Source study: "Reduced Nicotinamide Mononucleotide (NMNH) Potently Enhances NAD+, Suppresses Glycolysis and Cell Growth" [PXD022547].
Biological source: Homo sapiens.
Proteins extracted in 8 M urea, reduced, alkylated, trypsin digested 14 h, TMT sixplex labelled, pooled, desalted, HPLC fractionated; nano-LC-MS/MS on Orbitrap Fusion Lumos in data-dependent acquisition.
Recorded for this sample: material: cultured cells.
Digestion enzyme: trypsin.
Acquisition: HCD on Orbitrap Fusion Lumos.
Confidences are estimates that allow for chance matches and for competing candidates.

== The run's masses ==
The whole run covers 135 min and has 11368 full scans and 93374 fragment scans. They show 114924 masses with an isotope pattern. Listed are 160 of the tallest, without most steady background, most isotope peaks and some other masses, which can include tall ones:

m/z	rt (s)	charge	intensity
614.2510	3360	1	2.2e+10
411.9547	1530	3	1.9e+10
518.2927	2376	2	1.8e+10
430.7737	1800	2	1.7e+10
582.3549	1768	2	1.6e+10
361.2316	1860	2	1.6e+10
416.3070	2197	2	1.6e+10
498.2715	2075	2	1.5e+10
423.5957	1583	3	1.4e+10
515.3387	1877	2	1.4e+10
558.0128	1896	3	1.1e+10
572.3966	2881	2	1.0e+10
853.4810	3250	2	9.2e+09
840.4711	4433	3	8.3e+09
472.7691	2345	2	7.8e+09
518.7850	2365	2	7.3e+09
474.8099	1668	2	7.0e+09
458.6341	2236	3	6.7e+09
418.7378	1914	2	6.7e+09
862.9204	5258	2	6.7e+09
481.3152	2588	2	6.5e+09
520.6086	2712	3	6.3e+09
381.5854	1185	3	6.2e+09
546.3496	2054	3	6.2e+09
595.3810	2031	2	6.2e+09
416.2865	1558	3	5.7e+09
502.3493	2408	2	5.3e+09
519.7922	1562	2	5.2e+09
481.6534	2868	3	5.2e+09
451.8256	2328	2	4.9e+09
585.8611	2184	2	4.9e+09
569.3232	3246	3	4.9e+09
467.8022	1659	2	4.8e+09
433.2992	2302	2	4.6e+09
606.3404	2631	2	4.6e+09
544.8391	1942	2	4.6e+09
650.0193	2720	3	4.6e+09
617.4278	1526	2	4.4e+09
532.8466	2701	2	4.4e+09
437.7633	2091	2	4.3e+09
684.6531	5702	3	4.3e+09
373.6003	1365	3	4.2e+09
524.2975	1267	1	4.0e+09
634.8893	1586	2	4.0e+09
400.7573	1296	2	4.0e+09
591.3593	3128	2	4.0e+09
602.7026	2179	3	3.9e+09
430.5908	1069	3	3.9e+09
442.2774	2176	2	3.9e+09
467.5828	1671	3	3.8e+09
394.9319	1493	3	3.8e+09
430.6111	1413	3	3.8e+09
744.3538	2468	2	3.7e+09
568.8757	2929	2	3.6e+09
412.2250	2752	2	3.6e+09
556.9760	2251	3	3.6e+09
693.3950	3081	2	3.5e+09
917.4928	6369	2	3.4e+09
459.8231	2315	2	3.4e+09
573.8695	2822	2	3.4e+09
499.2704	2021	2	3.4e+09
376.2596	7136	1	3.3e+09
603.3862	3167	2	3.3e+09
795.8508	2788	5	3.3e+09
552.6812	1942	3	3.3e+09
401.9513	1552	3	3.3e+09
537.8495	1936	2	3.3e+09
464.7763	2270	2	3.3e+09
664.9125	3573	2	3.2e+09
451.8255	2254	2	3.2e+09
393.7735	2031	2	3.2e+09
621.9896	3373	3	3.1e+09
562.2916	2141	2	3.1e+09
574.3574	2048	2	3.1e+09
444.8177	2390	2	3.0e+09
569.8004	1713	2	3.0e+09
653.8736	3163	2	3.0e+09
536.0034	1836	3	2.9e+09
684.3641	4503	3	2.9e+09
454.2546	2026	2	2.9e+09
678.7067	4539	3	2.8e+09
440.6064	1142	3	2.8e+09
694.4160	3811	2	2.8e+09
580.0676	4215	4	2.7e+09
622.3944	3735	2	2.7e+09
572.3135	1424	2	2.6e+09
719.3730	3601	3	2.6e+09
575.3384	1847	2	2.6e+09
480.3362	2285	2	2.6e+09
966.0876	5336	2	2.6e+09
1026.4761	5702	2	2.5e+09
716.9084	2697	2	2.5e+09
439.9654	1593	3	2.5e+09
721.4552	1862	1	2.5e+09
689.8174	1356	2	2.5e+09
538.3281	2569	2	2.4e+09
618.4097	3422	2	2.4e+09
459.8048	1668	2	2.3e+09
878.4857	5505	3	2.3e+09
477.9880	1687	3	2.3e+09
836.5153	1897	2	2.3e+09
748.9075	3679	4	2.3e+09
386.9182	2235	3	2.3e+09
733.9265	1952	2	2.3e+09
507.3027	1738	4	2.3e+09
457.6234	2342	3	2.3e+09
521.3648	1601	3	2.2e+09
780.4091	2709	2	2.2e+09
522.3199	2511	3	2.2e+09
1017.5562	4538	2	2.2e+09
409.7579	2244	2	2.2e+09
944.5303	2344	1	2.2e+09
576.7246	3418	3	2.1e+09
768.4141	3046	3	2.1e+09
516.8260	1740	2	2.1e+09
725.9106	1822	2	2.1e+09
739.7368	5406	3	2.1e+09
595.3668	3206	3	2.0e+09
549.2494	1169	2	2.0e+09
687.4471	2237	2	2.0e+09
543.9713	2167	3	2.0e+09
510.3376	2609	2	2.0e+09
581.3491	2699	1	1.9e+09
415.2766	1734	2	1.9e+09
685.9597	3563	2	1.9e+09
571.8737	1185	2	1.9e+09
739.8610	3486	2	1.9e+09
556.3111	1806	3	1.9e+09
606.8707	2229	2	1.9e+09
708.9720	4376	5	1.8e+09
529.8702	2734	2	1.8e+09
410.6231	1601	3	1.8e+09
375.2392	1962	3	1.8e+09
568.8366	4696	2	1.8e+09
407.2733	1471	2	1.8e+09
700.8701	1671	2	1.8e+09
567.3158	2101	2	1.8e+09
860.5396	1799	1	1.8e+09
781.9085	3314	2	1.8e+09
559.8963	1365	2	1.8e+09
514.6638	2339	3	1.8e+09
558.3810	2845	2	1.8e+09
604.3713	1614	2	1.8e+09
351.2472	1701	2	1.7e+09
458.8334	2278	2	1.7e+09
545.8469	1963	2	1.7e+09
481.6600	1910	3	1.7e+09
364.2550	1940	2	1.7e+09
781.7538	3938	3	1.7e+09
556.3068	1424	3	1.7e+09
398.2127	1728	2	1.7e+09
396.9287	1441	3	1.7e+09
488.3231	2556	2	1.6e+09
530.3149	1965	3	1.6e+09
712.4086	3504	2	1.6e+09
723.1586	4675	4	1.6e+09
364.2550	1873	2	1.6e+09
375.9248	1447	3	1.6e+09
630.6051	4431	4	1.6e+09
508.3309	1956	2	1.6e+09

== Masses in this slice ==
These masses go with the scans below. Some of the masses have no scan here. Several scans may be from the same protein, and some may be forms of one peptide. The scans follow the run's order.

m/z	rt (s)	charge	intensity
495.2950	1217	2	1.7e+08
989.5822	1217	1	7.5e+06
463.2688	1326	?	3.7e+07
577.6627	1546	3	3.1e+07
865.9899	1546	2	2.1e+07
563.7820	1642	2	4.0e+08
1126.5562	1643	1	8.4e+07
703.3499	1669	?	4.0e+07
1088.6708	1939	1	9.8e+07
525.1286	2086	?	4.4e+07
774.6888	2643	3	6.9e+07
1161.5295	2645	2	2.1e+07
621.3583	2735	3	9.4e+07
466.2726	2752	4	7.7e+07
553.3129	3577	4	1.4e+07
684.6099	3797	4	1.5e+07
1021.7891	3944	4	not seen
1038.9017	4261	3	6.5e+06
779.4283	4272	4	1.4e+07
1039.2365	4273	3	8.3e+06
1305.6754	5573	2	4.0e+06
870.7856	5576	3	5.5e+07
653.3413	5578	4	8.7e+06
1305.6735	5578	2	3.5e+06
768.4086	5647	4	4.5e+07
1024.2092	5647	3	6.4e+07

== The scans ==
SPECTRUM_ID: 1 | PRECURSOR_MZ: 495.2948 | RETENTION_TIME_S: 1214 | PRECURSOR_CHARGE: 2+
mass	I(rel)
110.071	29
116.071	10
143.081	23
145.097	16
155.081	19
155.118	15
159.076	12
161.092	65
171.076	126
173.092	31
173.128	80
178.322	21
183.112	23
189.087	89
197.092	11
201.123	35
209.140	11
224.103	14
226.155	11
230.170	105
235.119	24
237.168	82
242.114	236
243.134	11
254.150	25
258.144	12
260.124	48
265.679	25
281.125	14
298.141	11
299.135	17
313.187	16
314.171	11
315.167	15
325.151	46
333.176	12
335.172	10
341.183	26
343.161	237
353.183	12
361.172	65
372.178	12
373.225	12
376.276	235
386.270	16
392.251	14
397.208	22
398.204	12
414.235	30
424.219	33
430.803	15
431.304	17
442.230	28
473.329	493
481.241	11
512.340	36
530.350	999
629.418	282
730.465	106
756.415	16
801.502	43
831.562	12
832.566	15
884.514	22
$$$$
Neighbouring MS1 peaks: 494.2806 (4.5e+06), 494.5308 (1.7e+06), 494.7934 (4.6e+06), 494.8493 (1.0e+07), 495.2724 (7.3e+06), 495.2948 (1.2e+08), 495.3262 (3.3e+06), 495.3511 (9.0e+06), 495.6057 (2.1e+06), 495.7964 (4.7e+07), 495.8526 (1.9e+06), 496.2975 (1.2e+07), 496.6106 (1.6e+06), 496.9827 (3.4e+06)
Assignment: TSATVGPK(tmt)
P(correct): 0.99
What each peak is: internal AT-CO 145.097, internal GP 155.081, internal SA 159.076, a2+ 161.092, b2-H2O+ 171.076, internal AT 173.092, internal TV-CO 173.128, internal TV-H2O 183.112, b2+ 189.087, internal TV 201.123, intact tag 230.170, b3-H2O+ 242.114, internal VGP 254.150, internal TVG 258.144, b3+ 260.124, a4+ 333.176, b4-H2O+ 343.161, b4+ 361.172, y1+ 376.276, y6-H2O++ 392.251, b5-H2O+ 442.230, y2+ 473.329, y3-H2O+ 512.340, y3+ 530.350, y4+ 629.418, y5+ 730.465, y6+ 801.502

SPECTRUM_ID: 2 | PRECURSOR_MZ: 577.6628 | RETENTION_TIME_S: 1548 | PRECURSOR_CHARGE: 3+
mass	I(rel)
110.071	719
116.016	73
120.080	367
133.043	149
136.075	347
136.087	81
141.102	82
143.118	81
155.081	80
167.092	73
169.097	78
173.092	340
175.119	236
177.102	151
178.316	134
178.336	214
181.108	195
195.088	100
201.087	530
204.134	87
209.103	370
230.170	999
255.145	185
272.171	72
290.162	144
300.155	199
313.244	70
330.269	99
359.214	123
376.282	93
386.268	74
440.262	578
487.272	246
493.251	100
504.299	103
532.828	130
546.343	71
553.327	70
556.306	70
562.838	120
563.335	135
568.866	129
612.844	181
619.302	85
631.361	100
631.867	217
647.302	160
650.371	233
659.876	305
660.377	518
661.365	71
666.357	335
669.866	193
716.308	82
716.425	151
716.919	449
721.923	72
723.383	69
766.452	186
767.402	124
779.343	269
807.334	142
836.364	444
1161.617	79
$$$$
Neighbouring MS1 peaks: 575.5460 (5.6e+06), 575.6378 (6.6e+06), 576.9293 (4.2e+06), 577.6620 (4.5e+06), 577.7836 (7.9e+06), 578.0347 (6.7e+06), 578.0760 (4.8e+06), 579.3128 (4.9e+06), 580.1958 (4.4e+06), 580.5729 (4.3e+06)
Assignment: AEVLGHK(tmt)TPEPAPR
P(correct): 0.99
What each peak is: imm H 110.071, a2+ 173.092, y1+ 175.119, b2+ 201.087, intact tag 230.170, y2-NH3+ 255.145, y2+ 272.171, b3+ 300.155, y4+ 440.262, y8++ 562.838, y8++ iso1 563.335, y9++ 631.361, y10++ 659.876, y6+ 666.357, y7+ 767.402

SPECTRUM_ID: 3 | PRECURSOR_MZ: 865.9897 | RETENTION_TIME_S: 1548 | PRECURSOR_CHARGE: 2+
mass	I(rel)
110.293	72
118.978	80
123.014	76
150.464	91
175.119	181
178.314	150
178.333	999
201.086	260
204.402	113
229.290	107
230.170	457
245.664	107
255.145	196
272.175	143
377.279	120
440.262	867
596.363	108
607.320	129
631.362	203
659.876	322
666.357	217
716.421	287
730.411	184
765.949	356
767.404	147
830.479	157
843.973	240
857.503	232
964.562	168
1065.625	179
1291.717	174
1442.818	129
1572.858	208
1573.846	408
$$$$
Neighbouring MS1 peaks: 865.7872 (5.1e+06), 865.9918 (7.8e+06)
Same neutral mass as scan 2, at another charge and at about the same time. The peaks in common include that scan's b2+, y1+, y2+, y4+, y6+, y7+, y9++ and y10++.
Assignment: AEVLGHK(tmt)TPEPAPR
P(correct): 0.99
What each peak is: y1+ 175.119, b2+ 201.086, intact tag 230.170, y2-NH3+ 255.145, y2+ 272.175, y4+ 440.262, b6+ 607.320, y9++ 631.362, y10++ 659.876, y6+ 666.357, y11++ 716.421, b12++ 730.411, y12++ 765.949, y7+ 767.404, y13++ 830.479, b7+ 964.562, b8+ 1065.625, b10+ 1291.717

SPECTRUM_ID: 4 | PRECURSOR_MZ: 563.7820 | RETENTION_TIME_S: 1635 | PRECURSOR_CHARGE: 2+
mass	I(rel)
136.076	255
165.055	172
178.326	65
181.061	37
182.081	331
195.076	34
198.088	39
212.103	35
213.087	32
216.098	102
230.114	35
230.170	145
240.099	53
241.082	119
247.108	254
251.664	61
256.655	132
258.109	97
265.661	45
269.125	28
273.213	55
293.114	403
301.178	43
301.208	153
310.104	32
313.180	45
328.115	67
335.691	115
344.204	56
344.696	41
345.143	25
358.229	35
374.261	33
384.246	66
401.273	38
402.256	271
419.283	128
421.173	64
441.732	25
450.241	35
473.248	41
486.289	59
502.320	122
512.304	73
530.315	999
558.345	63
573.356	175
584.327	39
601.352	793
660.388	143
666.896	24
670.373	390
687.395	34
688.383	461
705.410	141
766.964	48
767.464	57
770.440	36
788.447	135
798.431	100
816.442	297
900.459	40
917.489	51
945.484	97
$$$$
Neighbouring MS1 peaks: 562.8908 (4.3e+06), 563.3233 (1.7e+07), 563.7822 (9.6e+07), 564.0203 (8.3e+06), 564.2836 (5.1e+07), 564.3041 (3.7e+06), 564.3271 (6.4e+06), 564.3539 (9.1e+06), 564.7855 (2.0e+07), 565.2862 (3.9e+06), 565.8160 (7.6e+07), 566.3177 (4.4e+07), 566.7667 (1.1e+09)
Assignment: (tmt)-ATQASQEY
P(correct): 0.99
What each peak is: imm Y 136.076, y1+ 182.081, internal SQ-H2O 198.088, internal TQ-H2O 212.103, internal SQ 216.098, internal TQ 230.114, intact tag 230.170, internal QE-H2O 240.099, internal QE 258.109, a1+ 273.213, y2-H2O+ 293.114, b1+ 301.208, internal SQE 345.143, a2+ 374.261, b2-H2O+ 384.246, b2+ 402.256, y3-H2O+ 421.173, a3+ 502.320, b3-H2O+ 512.304, b3+ 530.315, a4+ 573.356, b4-NH3+ 584.327, b4+ 601.352, a5+ 660.388, b5-H2O+ 670.373, b5+ 688.383, a6+ 788.447, b6-H2O+ 798.431, b6+ 816.442, a7+ 917.489, b7+ 945.484

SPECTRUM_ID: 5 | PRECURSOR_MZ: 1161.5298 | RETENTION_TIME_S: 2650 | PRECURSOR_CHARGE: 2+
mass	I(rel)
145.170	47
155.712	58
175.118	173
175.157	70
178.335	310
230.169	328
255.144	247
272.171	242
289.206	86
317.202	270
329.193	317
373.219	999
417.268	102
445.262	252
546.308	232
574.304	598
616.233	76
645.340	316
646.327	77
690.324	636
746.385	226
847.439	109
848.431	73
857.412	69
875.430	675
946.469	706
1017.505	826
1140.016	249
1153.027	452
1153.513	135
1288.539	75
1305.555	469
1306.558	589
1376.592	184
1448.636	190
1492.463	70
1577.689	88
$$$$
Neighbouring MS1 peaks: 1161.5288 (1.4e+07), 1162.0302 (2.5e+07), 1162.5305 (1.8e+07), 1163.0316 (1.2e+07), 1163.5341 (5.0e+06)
Assignment: (tmt)-SQEATEAAPSC(cam)VGDMADTPR
P(correct): 0.99
What each peak is: y1+ 175.118, intact tag 230.169, y2-NH3+ 255.144, y2+ 272.171, a1+ 289.206, b1+ 317.202, y3+ 373.219, a2+ 417.268, b2+ 445.262, a3+ 546.308, b3+ 574.304, b4+ 645.340, y6+ 690.324, b5+ 746.385, a6+ 847.439, b6-H2O+ 857.412, b6+ 875.430, b7+ 946.469, b8+ 1017.505, p-NH3++ 1153.027, y12-NH3+ 1288.539, y12+ 1305.555, y12+ iso1 1306.558, y13+ 1376.592

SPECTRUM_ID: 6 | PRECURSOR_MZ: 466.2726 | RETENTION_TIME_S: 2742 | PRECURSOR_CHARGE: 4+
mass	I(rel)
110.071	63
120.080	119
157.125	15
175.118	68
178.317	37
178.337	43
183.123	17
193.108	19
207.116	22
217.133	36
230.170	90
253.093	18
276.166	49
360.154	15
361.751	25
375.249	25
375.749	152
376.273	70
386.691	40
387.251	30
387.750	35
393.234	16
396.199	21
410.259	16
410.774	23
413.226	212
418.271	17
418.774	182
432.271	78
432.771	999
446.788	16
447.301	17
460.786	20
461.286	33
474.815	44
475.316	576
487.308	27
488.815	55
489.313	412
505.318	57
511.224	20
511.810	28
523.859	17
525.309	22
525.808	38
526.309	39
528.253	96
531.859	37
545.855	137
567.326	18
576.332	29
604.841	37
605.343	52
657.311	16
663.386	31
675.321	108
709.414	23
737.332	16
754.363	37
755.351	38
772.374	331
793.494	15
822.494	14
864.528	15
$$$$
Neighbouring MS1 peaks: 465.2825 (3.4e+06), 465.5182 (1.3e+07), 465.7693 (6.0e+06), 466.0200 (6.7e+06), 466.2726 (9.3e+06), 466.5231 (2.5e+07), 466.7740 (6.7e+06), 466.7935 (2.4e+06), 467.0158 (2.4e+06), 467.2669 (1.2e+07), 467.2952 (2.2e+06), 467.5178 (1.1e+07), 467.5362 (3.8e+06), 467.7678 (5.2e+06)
Assignment: (tmt)-YK(tmt)NILPFDHTR
P(correct): 0.99
What each peak is: imm H 110.071, imm F 120.080, y1+ 175.118, y3++ 207.116, intact tag 230.170, internal DH 253.093, y2+ 276.166, internal PFD 360.154, b2++ 375.749, y6++ 386.691, b1+ 393.234, y3-NH3+ 396.199, y3+ 413.226, b3++ 432.771, b4++ 489.313, y4-NH3+ 511.224, y4+ 528.253, b5++ 545.855, y5-H2O+ 657.311, y5+ 675.321, y6-H2O+ 754.363, y6-NH3+ 755.351, y6+ 772.374, b3+ 864.528

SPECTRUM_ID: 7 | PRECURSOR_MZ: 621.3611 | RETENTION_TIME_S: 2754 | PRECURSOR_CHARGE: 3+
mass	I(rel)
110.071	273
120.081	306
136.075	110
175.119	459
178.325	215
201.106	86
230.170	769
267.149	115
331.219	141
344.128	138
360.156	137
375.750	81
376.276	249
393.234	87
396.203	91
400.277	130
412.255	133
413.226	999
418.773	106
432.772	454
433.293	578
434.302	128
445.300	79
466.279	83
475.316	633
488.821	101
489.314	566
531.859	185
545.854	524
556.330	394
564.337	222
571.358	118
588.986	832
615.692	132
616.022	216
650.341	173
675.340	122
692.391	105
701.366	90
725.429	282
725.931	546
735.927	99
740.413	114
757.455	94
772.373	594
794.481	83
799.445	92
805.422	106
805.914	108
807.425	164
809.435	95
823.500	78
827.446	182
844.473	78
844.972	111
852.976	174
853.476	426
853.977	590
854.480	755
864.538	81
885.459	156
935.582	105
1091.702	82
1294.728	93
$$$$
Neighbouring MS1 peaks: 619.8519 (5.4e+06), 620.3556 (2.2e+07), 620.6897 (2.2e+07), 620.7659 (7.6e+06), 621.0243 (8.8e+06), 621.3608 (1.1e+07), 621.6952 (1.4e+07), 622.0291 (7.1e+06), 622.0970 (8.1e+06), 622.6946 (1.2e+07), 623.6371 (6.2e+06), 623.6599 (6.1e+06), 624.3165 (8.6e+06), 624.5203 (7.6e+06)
The same neutral mass as scan 6, in a different charge state and at about the same time. The peaks in common include scan 6's b2++, b3+, b3++, b4++, b5++, y1+, y3+ and y6+.
Assignment: (tmt)-YK(tmt)NILPFDHTR
P(correct): 0.99
What each peak is: imm H 110.071, imm F 120.081, imm Y 136.075, y1+ 175.119, intact tag 230.170, internal PFD 360.156, b2++ 375.750, b1+ 393.234, y3-NH3+ 396.203, y3+ 413.226, b3++ 432.772, b4++ 489.314, b5++ 545.854, p-NH3+++ 615.692, p-NH3+++ iso1 616.022, b8++ 725.429, y6+ 772.373, b3+ 864.538, y7+ 885.459

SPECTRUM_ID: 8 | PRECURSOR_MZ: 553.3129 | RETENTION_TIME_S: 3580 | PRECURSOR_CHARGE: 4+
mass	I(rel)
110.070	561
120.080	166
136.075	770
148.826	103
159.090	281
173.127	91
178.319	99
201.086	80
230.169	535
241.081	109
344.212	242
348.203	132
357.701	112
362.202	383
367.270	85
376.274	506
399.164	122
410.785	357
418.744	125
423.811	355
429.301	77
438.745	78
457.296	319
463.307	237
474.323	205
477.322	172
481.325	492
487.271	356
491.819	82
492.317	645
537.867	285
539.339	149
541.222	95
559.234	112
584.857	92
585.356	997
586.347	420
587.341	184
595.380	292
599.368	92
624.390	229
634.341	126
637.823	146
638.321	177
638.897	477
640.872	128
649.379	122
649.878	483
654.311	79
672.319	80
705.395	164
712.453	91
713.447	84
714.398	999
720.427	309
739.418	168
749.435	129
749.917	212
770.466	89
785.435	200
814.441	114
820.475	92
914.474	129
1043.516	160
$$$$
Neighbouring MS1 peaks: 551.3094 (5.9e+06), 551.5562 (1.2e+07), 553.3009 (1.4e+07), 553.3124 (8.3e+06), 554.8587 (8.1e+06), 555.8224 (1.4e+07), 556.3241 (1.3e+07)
Assignment: AGTEEAIVYSDIDLK(tmt)K(tmt)
P(correct): 0.99
What each peak is: imm Y 136.075, intact tag 230.169, y2++ 367.270, y1+ 376.274, y3++ 423.811, y4++ 481.325, y5++ 537.867, b6-H2O+ 541.222, b6+ 559.234, y6++ 595.380, y7++ 638.897, b7-H2O+ 654.311, b7+ 672.319, y8++ 720.427

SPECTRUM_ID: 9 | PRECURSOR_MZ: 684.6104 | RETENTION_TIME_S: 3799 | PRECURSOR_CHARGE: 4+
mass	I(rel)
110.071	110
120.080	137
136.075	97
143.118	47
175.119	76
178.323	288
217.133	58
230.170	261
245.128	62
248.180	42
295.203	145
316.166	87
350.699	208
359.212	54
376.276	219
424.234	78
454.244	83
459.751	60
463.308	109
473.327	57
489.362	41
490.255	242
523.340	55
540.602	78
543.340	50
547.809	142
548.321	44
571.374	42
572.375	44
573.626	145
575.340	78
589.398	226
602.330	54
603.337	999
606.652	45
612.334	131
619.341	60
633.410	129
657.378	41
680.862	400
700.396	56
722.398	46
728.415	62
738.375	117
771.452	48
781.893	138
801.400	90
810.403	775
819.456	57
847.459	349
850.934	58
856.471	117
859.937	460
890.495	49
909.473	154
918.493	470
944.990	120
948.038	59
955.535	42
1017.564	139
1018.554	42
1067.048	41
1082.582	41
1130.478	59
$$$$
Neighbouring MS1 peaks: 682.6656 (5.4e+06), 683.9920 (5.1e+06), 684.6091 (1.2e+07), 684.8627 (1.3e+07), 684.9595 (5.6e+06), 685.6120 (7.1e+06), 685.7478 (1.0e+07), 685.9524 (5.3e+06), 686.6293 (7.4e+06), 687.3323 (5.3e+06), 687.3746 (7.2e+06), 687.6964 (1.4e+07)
Assignment: (tmt)-EMIPFAVVGSDHEYQVN(deam)GK(tmt)R
P(correct): 0.98
What each peak is: imm H 110.071, imm F 120.080, imm Y 136.075, y1+ 175.119, internal PF-CO 217.133, intact tag 230.170, internal PF 245.128, y3++ 295.203, internal PFA 316.166, b1+ 359.212, y9+++ 454.244, b2+ 490.255, y12+++ 540.602, y7++ 547.809, y3-NH3+ 572.375, y13+++ 573.626, a3+ 575.340, y3+ 589.398, b3+ 603.337, y14+++ 606.652, y8++ 612.334, y9++ 680.862, b4+ 700.396, y10++ 738.375, y11++ 781.893, y12-H2O++ 801.400, y12++ 810.403, b5+ 847.459, y13-H2O++ 850.934, y13++ 859.937, a6+ 890.495, y14++ 909.473, b6+ 918.493, y15++ 944.990, b7+ 1017.564, y17++ 1067.048

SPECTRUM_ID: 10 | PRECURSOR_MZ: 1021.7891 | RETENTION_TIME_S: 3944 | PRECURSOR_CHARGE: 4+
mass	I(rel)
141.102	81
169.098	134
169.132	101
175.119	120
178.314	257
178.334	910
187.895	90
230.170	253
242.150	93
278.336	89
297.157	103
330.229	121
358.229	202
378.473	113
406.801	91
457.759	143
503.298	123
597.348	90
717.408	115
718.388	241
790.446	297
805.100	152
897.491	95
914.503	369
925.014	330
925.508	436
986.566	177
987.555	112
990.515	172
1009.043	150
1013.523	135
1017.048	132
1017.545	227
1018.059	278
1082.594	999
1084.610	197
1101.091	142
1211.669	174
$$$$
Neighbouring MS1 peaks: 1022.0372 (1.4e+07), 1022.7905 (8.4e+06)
Assignment: RVEIQMPK(tmt)PAEAPTAPSPAQTLENSEPAPVSQLQSR
P(correct): 0.90
What each peak is: internal PA-CO 141.102, internal PA 169.098, y1+ 175.119, intact tag 230.170, internal IQ 242.150, internal PAQ 297.157, y8++ 457.759, y4+ 503.298, b8-H2O++ 597.348, y6+ 718.388, b12++ 790.446, y8-NH3+ 897.491, y8+ 914.503, b15++ 925.014, b15++ iso1 925.508, b17++ 1017.048, p-NH3++++ 1017.545, y10+ 1082.594, b19++ 1101.091

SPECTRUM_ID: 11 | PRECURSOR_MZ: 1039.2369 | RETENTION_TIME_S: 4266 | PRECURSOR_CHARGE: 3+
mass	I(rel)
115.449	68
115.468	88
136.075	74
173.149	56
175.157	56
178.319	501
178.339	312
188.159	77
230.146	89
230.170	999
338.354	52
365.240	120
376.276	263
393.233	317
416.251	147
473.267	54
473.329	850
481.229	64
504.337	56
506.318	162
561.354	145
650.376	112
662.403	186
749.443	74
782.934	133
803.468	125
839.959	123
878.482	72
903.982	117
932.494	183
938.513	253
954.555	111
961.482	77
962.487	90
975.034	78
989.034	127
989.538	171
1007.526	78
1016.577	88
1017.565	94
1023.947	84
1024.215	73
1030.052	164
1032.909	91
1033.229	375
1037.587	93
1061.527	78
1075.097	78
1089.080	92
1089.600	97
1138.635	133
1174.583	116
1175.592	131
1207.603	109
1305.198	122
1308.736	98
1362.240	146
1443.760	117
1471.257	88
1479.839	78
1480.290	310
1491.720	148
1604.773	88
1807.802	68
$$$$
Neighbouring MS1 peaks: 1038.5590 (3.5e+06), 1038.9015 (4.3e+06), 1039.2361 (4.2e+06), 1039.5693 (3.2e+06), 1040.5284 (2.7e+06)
Assignment: (tmt)-YIGSVEEAEK(tmt)NQGLTVFETGQK(tmt) isolated at M+1
P(correct): 0.99
What each peak is: imm Y 136.075, intact tag 230.170, a1+ 365.240, y1+ 376.276, b1+ 393.233, y2+ 504.337, b2+ 506.318, y3+ 561.354, b4+ 650.376, y4+ 662.403, b5+ 749.443, b10++ 782.934, b11++ 839.959, b6+ 878.482, b12++ 903.982, b13++ 932.494, y6+ 938.513, y13++ 954.555, b14++ 989.034, b14++ iso1 989.538, b7+ 1007.526, p-H2O+++ 1032.909, p-NH3+++ 1033.229, y7+ 1037.587, b16++ 1089.080, y8+ 1138.635, b9+ 1207.603, y20++ 1305.198, y10+ 1308.736

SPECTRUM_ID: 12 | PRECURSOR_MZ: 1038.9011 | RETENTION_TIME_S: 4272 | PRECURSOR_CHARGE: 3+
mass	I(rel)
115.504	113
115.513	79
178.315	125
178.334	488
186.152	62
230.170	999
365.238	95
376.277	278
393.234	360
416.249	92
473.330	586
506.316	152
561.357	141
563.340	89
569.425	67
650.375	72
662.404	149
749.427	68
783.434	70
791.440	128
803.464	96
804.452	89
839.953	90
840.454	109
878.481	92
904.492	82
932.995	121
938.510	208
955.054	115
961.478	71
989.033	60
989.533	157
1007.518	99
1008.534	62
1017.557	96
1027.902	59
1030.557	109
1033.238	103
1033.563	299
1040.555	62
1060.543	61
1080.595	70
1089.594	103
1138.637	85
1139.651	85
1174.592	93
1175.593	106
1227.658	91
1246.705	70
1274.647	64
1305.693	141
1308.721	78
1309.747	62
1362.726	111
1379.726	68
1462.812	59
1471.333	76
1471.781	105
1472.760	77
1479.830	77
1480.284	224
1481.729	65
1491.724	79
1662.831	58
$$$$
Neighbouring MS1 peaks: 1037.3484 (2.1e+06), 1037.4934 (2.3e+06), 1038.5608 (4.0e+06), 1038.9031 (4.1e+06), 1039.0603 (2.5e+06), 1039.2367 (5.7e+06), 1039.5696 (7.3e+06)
Assignment: (tmt)-YIGSVEEAEK(tmt)NQGLTVFETGQK(tmt)
P(correct): 0.99
What each peak is: intact tag 230.170, a1+ 365.238, y1+ 376.277, b1+ 393.234, b2+ 506.316, y3+ 561.357, b3+ 563.340, b4+ 650.375, y4+ 662.404, b5+ 749.427, y5+ 791.440, b11++ 839.953, b11++ iso1 840.454, b6+ 878.481, y6+ 938.510, b14++ 989.033, b7-H2O+ 989.533, b7+ 1007.518, b15-H2O++ 1030.557, p-NH3+++ 1033.238, b8-H2O+ 1060.543, b16-NH3++ 1080.595, y8+ 1138.637, y10+ 1308.721

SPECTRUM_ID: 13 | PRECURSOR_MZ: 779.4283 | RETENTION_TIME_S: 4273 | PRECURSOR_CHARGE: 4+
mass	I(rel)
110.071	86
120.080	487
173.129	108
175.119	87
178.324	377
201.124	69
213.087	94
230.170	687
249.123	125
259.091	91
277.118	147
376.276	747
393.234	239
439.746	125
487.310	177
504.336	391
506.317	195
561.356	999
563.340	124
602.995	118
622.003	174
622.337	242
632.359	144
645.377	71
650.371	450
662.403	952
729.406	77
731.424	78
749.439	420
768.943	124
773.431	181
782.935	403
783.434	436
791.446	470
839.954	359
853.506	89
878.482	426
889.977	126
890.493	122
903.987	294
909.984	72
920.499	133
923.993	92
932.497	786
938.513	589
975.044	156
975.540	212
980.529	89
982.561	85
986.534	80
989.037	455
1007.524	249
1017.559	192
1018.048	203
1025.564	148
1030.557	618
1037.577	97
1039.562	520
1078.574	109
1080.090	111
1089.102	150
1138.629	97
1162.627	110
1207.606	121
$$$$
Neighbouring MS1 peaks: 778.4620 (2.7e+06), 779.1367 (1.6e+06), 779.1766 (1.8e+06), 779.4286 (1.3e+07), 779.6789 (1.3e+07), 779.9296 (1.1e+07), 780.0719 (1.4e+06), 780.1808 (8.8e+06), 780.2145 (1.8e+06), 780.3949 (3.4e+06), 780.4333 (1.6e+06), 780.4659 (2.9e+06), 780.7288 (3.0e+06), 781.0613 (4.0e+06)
The same neutral mass as scan 12, in a different charge state and at about the same time. Recurring here: that scan's b11++, b14++, y1+, y3+, y4+, y5+, y6+ and y8+.
Assignment: (tmt)-YIGSVEEAEK(tmt)NQGLTVFETGQK(tmt)
P(correct): 0.99
What each peak is: imm F 120.080, internal TV-CO 173.129, internal TV 201.124, intact tag 230.170, internal FE-CO 249.123, internal EE 259.091, internal FE 277.118, y1+ 376.276, b1+ 393.234, y2-NH3+ 487.310, y2+ 504.336, b2+ 506.317, y3+ 561.356, b3+ 563.340, b4-H2O+ 632.359, y4-NH3+ 645.377, b4+ 650.371, y4+ 662.403, internal EK(tmt)NQ 729.406, b5-H2O+ 731.424, b5+ 749.439, y5-H2O+ 773.431, b10++ 782.935, b10++ iso1 783.434, y5+ 791.446, b11++ 839.954, b6+ 878.482, b12++ 903.987, y6-H2O+ 920.499, b13++ 932.497, y6+ 938.513, b14-NH3++ 980.529, b14++ 989.037, b7+ 1007.524, b15-H2O++ 1030.557, y7+ 1037.577, b15++ 1039.562, b16-H2O++ 1080.090, b16++ 1089.102, y8+ 1138.629, b17++ 1162.627, b9+ 1207.606

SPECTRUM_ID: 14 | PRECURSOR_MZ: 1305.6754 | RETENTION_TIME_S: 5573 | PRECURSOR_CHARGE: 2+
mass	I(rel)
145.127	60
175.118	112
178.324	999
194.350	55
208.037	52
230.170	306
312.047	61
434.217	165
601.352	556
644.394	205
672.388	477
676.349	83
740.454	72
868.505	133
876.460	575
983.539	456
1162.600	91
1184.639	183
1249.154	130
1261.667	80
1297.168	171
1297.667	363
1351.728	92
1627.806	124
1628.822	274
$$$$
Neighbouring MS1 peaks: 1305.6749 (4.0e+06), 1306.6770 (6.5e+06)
Assignment: NEK(tmt)APVDFGYVGIDSILEQMR
P(correct): 0.90
What each peak is: y1+ 175.118, intact tag 230.170, y3+ 434.217, b3+ 601.352, a4+ 644.394, b4+ 672.388, y5+ 676.349, b6+ 868.505, y7+ 876.460, b7+ 983.539, p-NH3++ 1297.168, p-NH3++ iso1 1297.667, y14+ 1627.806

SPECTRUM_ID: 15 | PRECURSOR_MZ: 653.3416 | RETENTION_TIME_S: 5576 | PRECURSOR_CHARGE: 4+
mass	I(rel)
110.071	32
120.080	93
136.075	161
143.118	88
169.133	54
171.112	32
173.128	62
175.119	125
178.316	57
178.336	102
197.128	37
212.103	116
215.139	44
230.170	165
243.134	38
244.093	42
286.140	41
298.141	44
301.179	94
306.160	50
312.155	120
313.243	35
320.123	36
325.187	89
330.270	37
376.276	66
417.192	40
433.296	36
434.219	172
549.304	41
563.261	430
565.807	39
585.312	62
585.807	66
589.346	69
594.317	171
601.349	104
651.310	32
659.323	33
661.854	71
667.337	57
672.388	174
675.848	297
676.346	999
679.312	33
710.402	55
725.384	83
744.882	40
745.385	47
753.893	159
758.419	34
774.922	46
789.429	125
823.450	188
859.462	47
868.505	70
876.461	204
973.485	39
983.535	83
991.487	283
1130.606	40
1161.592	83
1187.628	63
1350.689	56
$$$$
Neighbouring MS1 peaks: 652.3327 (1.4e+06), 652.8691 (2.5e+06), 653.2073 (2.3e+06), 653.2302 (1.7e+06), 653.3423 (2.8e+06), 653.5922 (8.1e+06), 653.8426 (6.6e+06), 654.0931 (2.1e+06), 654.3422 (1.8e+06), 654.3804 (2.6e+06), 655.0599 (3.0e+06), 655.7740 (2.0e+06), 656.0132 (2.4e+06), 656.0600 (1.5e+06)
The same neutral mass as scan 14, at another charge and at about the same time. Recurring here: that scan's b3+, b4+, b6+, b7+, y1+, y3+, y5+ and y7+.
Assignment: NEK(tmt)APVDFGYVGIDSILEQMR
P(correct): 0.99
What each peak is: imm F 120.080, imm Y 136.075, internal GI-CO 143.118, internal PV-CO 169.133, internal GI 171.112, y1+ 175.119, internal PV 197.128, internal LE-CO 215.139, intact tag 230.170, internal LE 243.134, b2+ 244.093, internal GID 286.140, b3++ 301.179, y2+ 306.160, internal PVD 312.155, internal DFG 320.123, y3-NH3+ 417.192, y3+ 434.219, y4+ 563.261, b8++ 565.807, b9-H2O++ 585.312, b9-NH3++ 585.807, b9++ 594.317, b3+ 601.349, y5-NH3+ 659.323, b10-NH3++ 667.337, b4+ 672.388, b10++ 675.848, y5+ 676.346, internal PVDFGY 679.312, b11++ 725.384, b12-H2O++ 744.882, b12-NH3++ 745.385, b12++ 753.893, y6+ 789.429, b6+ 868.505, y7+ 876.461, y8-H2O+ 973.485, b7+ 983.535, y8+ 991.487, b8+ 1130.606, y10+ 1161.592, b9+ 1187.628, b10+ 1350.689

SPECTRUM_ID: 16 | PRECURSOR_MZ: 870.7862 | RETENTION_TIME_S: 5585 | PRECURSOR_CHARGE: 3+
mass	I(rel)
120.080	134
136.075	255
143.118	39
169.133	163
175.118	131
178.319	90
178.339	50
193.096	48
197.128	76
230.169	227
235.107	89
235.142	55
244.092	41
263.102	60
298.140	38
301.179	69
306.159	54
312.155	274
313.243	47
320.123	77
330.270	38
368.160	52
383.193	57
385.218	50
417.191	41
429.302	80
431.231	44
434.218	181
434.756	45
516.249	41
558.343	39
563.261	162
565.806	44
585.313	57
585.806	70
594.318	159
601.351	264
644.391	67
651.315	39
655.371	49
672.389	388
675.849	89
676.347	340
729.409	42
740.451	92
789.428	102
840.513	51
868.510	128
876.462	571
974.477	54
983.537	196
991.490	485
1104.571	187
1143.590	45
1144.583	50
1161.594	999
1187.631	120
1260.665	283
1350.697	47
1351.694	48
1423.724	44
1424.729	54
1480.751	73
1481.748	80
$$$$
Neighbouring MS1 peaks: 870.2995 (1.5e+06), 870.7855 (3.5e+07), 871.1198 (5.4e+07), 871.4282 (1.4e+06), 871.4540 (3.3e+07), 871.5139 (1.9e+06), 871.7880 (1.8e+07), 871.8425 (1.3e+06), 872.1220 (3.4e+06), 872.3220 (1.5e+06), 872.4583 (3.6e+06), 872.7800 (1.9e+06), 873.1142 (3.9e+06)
The same neutral mass as scan 14, in a different charge state and at about the same time. The peaks in common include scan 14's b3+, b4+, b6+, b7+, y1+, y3+, y5+ and y7+.
Assignment: NEK(tmt)APVDFGYVGIDSILEQMR
P(correct): 0.99
What each peak is: imm F 120.080, imm Y 136.075, internal PV-CO 169.133, y1+ 175.118, internal PV 197.128, intact tag 230.169, internal DF-CO 235.107, b2+ 244.092, internal DF 263.102, b3++ 301.179, y2+ 306.159, internal PVD 312.155, internal DFG 320.123, internal FGY 368.160, internal APVD 383.193, y3-NH3+ 417.191, internal K(tmt)A 429.302, y3+ 434.218, b6++ 434.756, internal PVDFG 516.249, internal EK(tmt)A 558.343, y4+ 563.261, b8++ 565.806, b9-H2O++ 585.313, b9-NH3++ 585.806, b9++ 594.318, b3+ 601.351, a4+ 644.391, b4+ 672.389, b10++ 675.849, y5+ 676.347, y6+ 789.428, a6+ 840.513, b6+ 868.510, y7+ 876.462, b7+ 983.537, y8+ 991.490, y9+ 1104.571, y10-H2O+ 1143.590, y10-H2O+ iso1 1144.583, y10+ 1161.594, b9+ 1187.631, y11+ 1260.665, b10+ 1350.697, b10+ iso1 1351.694, y12+ 1423.724, y12+ iso1 1424.729, y13+ 1480.751, y13+ iso1 1481.748

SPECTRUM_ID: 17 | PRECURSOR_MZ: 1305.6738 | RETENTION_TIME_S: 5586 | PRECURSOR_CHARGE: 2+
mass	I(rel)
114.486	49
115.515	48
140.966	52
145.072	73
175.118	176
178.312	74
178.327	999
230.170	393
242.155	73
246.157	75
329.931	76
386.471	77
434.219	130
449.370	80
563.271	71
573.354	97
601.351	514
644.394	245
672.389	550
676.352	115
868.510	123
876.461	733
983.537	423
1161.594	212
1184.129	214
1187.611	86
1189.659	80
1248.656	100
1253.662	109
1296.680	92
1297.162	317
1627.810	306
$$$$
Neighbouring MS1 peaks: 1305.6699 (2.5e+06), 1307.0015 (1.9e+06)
Same precursor as scan 14 and at about the same time. Shared peaks include scan 14's b3+, b4+, b6+, b7+, y1+, y3+, y7+ and y14+.
Assignment: NEK(tmt)APVDFGYVGIDSILEQMR
P(correct): 0.99
What each peak is: y1+ 175.118, intact tag 230.170, y3+ 434.219, a3+ 573.354, b3+ 601.351, a4+ 644.394, b4+ 672.389, b6+ 868.510, y7+ 876.461, b7+ 983.537, y10+ 1161.594, y19++ 1184.129, y20++ 1248.656, p-H2O++ 1296.680, p-NH3++ 1297.162, y14+ 1627.810

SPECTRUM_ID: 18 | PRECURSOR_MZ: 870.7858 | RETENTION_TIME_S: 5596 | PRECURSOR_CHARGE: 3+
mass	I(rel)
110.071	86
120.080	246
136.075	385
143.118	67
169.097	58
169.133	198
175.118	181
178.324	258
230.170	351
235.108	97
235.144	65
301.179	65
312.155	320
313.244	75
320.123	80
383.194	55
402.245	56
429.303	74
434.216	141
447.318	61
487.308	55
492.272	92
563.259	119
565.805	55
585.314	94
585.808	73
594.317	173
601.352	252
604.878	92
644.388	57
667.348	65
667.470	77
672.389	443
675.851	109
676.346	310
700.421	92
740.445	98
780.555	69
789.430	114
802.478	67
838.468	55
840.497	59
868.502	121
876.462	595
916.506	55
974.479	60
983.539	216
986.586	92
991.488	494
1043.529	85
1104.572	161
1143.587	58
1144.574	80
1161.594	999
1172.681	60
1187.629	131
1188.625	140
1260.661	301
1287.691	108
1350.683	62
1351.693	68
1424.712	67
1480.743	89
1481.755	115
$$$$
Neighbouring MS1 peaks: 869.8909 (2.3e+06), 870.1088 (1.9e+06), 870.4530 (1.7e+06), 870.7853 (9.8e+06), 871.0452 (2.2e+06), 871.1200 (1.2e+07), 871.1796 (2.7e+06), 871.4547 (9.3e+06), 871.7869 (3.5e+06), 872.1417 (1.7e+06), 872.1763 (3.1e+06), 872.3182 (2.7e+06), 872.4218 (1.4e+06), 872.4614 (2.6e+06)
Same neutral mass as scan 14, at another charge and at about the same time. Recurring here: that scan's b3+, b4+, b6+, b7+, y1+, y3+, y5+ and y7+.
Assignment: NEK(tmt)APVDFGYVGIDSILEQMR
P(correct): 0.99
What each peak is: imm F 120.080, imm Y 136.075, internal AP 169.097, y1+ 175.118, intact tag 230.170, b3++ 301.179, internal PVD 312.155, internal DFG 320.123, internal APVD 383.194, internal K(tmt)A 429.303, y3+ 434.216, internal EK(tmt) 487.308, b7++ 492.272, y4+ 563.259, b8++ 565.805, b9-H2O++ 585.314, b9-NH3++ 585.808, b9++ 594.317, b3+ 601.352, b4+ 672.389, b10++ 675.851, y5+ 676.346, y6+ 789.430, b6+ 868.502, y7+ 876.462, b7+ 983.539, y8+ 991.488, y9+ 1104.572, y10-H2O+ 1143.587, y10-NH3+ 1144.574, y10+ 1161.594, b9+ 1187.629, b9+ iso1 1188.625, y11+ 1260.661, b10+ 1350.683, b10+ iso1 1351.693, y13+ 1480.743, y13+ iso1 1481.755

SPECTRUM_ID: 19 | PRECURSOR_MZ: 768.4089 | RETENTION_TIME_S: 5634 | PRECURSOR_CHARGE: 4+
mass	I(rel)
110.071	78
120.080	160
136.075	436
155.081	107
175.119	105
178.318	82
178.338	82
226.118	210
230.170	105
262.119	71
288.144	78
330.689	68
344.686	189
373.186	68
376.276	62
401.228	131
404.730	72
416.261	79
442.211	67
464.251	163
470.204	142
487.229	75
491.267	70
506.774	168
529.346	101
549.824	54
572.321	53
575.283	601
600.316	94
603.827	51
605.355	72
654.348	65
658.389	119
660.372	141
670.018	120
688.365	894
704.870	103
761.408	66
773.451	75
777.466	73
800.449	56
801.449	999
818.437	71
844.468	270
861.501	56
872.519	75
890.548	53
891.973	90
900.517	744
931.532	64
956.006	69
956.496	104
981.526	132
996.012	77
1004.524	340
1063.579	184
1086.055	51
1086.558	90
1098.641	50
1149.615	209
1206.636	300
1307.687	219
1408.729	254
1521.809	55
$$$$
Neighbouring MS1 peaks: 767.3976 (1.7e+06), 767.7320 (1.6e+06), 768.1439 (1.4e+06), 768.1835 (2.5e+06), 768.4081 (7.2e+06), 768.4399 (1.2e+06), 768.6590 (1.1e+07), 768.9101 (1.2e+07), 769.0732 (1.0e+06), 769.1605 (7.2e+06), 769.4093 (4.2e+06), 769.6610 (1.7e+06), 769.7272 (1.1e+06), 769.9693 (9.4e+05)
Assignment: (tmt)-GC(cam)QLLVYPGAFNLTTGPAHWELLQR
P(correct): 0.99
What each peak is: imm H 110.071, imm F 120.080, imm Y 136.075, internal PG 155.081, y1+ 175.119, internal PGA 226.118, intact tag 230.170, internal FN 262.119, internal PGAF 373.186, y3+ 416.261, internal PGAFN 487.229, y7++ 491.267, y4+ 529.346, b3+ 575.283, internal PGAFNL 600.316, y10++ 603.827, y11++ 654.348, y5+ 658.389, a4+ 660.372, y18+++ 670.018, b4+ 688.365, y12++ 704.870, y13++ 761.408, a5+ 773.451, b5+ 801.449, y14++ 818.437, y6+ 844.468, a6+ 872.519, y15++ 891.973, b6+ 900.517, y17++ 956.006, y7+ 981.526, y18-NH3++ 996.012, y18++ 1004.524, b7+ 1063.579, y19++ 1086.055, y19++ iso1 1086.558, y9+ 1149.615, y10+ 1206.636, y11+ 1307.687, y12+ 1408.729, y13+ 1521.809

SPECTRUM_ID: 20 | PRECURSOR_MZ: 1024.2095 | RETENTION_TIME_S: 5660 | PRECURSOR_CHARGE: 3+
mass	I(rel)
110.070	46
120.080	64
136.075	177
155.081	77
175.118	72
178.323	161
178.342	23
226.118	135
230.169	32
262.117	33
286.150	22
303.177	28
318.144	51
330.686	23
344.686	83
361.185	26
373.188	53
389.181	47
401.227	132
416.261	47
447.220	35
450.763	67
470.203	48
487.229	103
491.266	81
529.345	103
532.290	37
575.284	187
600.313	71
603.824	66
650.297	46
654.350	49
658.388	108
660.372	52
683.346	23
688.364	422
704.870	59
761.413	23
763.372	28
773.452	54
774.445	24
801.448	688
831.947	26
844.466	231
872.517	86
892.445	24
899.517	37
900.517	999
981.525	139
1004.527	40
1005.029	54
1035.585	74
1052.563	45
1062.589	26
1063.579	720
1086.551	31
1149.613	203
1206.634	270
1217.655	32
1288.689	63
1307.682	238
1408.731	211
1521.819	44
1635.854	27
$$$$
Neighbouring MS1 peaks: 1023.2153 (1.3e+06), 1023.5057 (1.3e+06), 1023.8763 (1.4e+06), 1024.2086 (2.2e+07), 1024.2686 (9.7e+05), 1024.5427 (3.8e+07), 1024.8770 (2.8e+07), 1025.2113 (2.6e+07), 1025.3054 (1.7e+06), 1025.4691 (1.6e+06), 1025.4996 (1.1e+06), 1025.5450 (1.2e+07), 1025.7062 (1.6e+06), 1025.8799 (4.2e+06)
The same neutral mass as scan 19, at another charge and at about the same time. Shared peaks include that scan's y10++, y11+, y11++, y12+, y12++, y13+, y13++ and y18++.
Assignment: (tmt)-GC(cam)QLLVYPGAFNLTTGPAHWELLQR
P(correct): 0.99
What each peak is: imm H 110.070, imm F 120.080, imm Y 136.075, internal PG 155.081, y1+ 175.118, internal PGA 226.118, intact tag 230.169, internal FN 262.117, y2-NH3+ 286.150, y2+ 303.177, internal YPG 318.144, internal PGAF 373.188, internal YPGA 389.181, y3+ 416.261, b2+ 447.220, internal PGAFN 487.229, y7++ 491.266, y4+ 529.345, b3+ 575.284, internal PGAFNL 600.313, y10++ 603.824, y11++ 654.350, y5+ 658.388, a4+ 660.372, b4+ 688.364, y12++ 704.870, y13++ 761.413, a5+ 773.452, b5+ 801.448, y6+ 844.466, a6+ 872.517, b6+ 900.517, y7+ 981.525, y18++ 1004.527, y18++ iso1 1005.029, a7+ 1035.585, y8+ 1052.563, b7+ 1063.579, y9+ 1149.613, y10+ 1206.634, b9+ 1217.655, b10+ 1288.689, y11+ 1307.682, y12+ 1408.731, y13+ 1521.819, y14+ 1635.854

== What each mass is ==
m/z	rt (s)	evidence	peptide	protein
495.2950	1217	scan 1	TSATVGPK(tmt)	H2AX
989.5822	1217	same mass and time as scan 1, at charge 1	TSATVGPK(tmt)	H2AX
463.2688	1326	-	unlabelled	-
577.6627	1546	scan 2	AEVLGHK(tmt)TPEPAPR	SEPTIN9
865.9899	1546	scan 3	AEVLGHK(tmt)TPEPAPR	SEPTIN9
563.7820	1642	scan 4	(tmt)-ATQASQEY	H2AX
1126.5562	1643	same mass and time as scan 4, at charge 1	(tmt)-ATQASQEY	H2AX
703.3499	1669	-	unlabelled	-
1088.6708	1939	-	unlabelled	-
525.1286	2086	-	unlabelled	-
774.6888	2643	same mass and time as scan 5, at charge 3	(tmt)-SQEATEAAPSC(cam)VGDMADTPR	SEPTIN9
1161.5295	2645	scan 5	(tmt)-SQEATEAAPSC(cam)VGDMADTPR	SEPTIN9
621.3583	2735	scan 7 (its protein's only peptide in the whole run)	(tmt)-YK(tmt)NILPFDHTR	PTPN11 (rests on one peptide)
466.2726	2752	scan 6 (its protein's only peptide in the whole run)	(tmt)-YK(tmt)NILPFDHTR	PTPN11 (rests on one peptide)
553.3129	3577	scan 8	AGTEEAIVYSDIDLK(tmt)K(tmt)	NIT2
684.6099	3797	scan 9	(tmt)-EMIPFAVVGSDHEYQVN(deam)GK(tmt)R	SEPTIN9
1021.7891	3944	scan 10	RVEIQMPK(tmt)PAEAPTAPSPAQTLENSEPAPVSQLQSR	SEPTIN9
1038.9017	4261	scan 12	(tmt)-YIGSVEEAEK(tmt)NQGLTVFETGQK(tmt)	CDC40
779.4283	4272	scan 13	(tmt)-YIGSVEEAEK(tmt)NQGLTVFETGQK(tmt)	CDC40
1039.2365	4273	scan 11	(tmt)-YIGSVEEAEK(tmt)NQGLTVFETGQK(tmt) isolated at M+1	CDC40
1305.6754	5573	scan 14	NEK(tmt)APVDFGYVGIDSILEQMR	SEPTIN9
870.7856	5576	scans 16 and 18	NEK(tmt)APVDFGYVGIDSILEQMR	SEPTIN9
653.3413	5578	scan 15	NEK(tmt)APVDFGYVGIDSILEQMR	SEPTIN9
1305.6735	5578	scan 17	NEK(tmt)APVDFGYVGIDSILEQMR	SEPTIN9
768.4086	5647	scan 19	(tmt)-GC(cam)QLLVYPGAFNLTTGPAHWELLQR	NIT2
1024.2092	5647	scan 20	(tmt)-GC(cam)QLLVYPGAFNLTTGPAHWELLQR	NIT2

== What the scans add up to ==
- Scans 1 and 4: 2 peptides of Histone H2AX (H2AX, P16104). These scans cover residues 121-128 and 136-143 of its 143 residues.
- Scans 2, 3, 5, 9, 10, 14, 15, 16, 17 and 18: 5 peptides of Septin-9 (SEPTIN9, Q9UHD8). These scans cover residues 135-148, 187-222, 238-257, 269-289 and 493-512 of its 586 residues.
- Scans 8, 19 and 20: 2 peptides of Omega-amidase NIT2 (NIT2, Q9NQR4). These scans cover residues 169-193 and 235-250 of its 276 residues.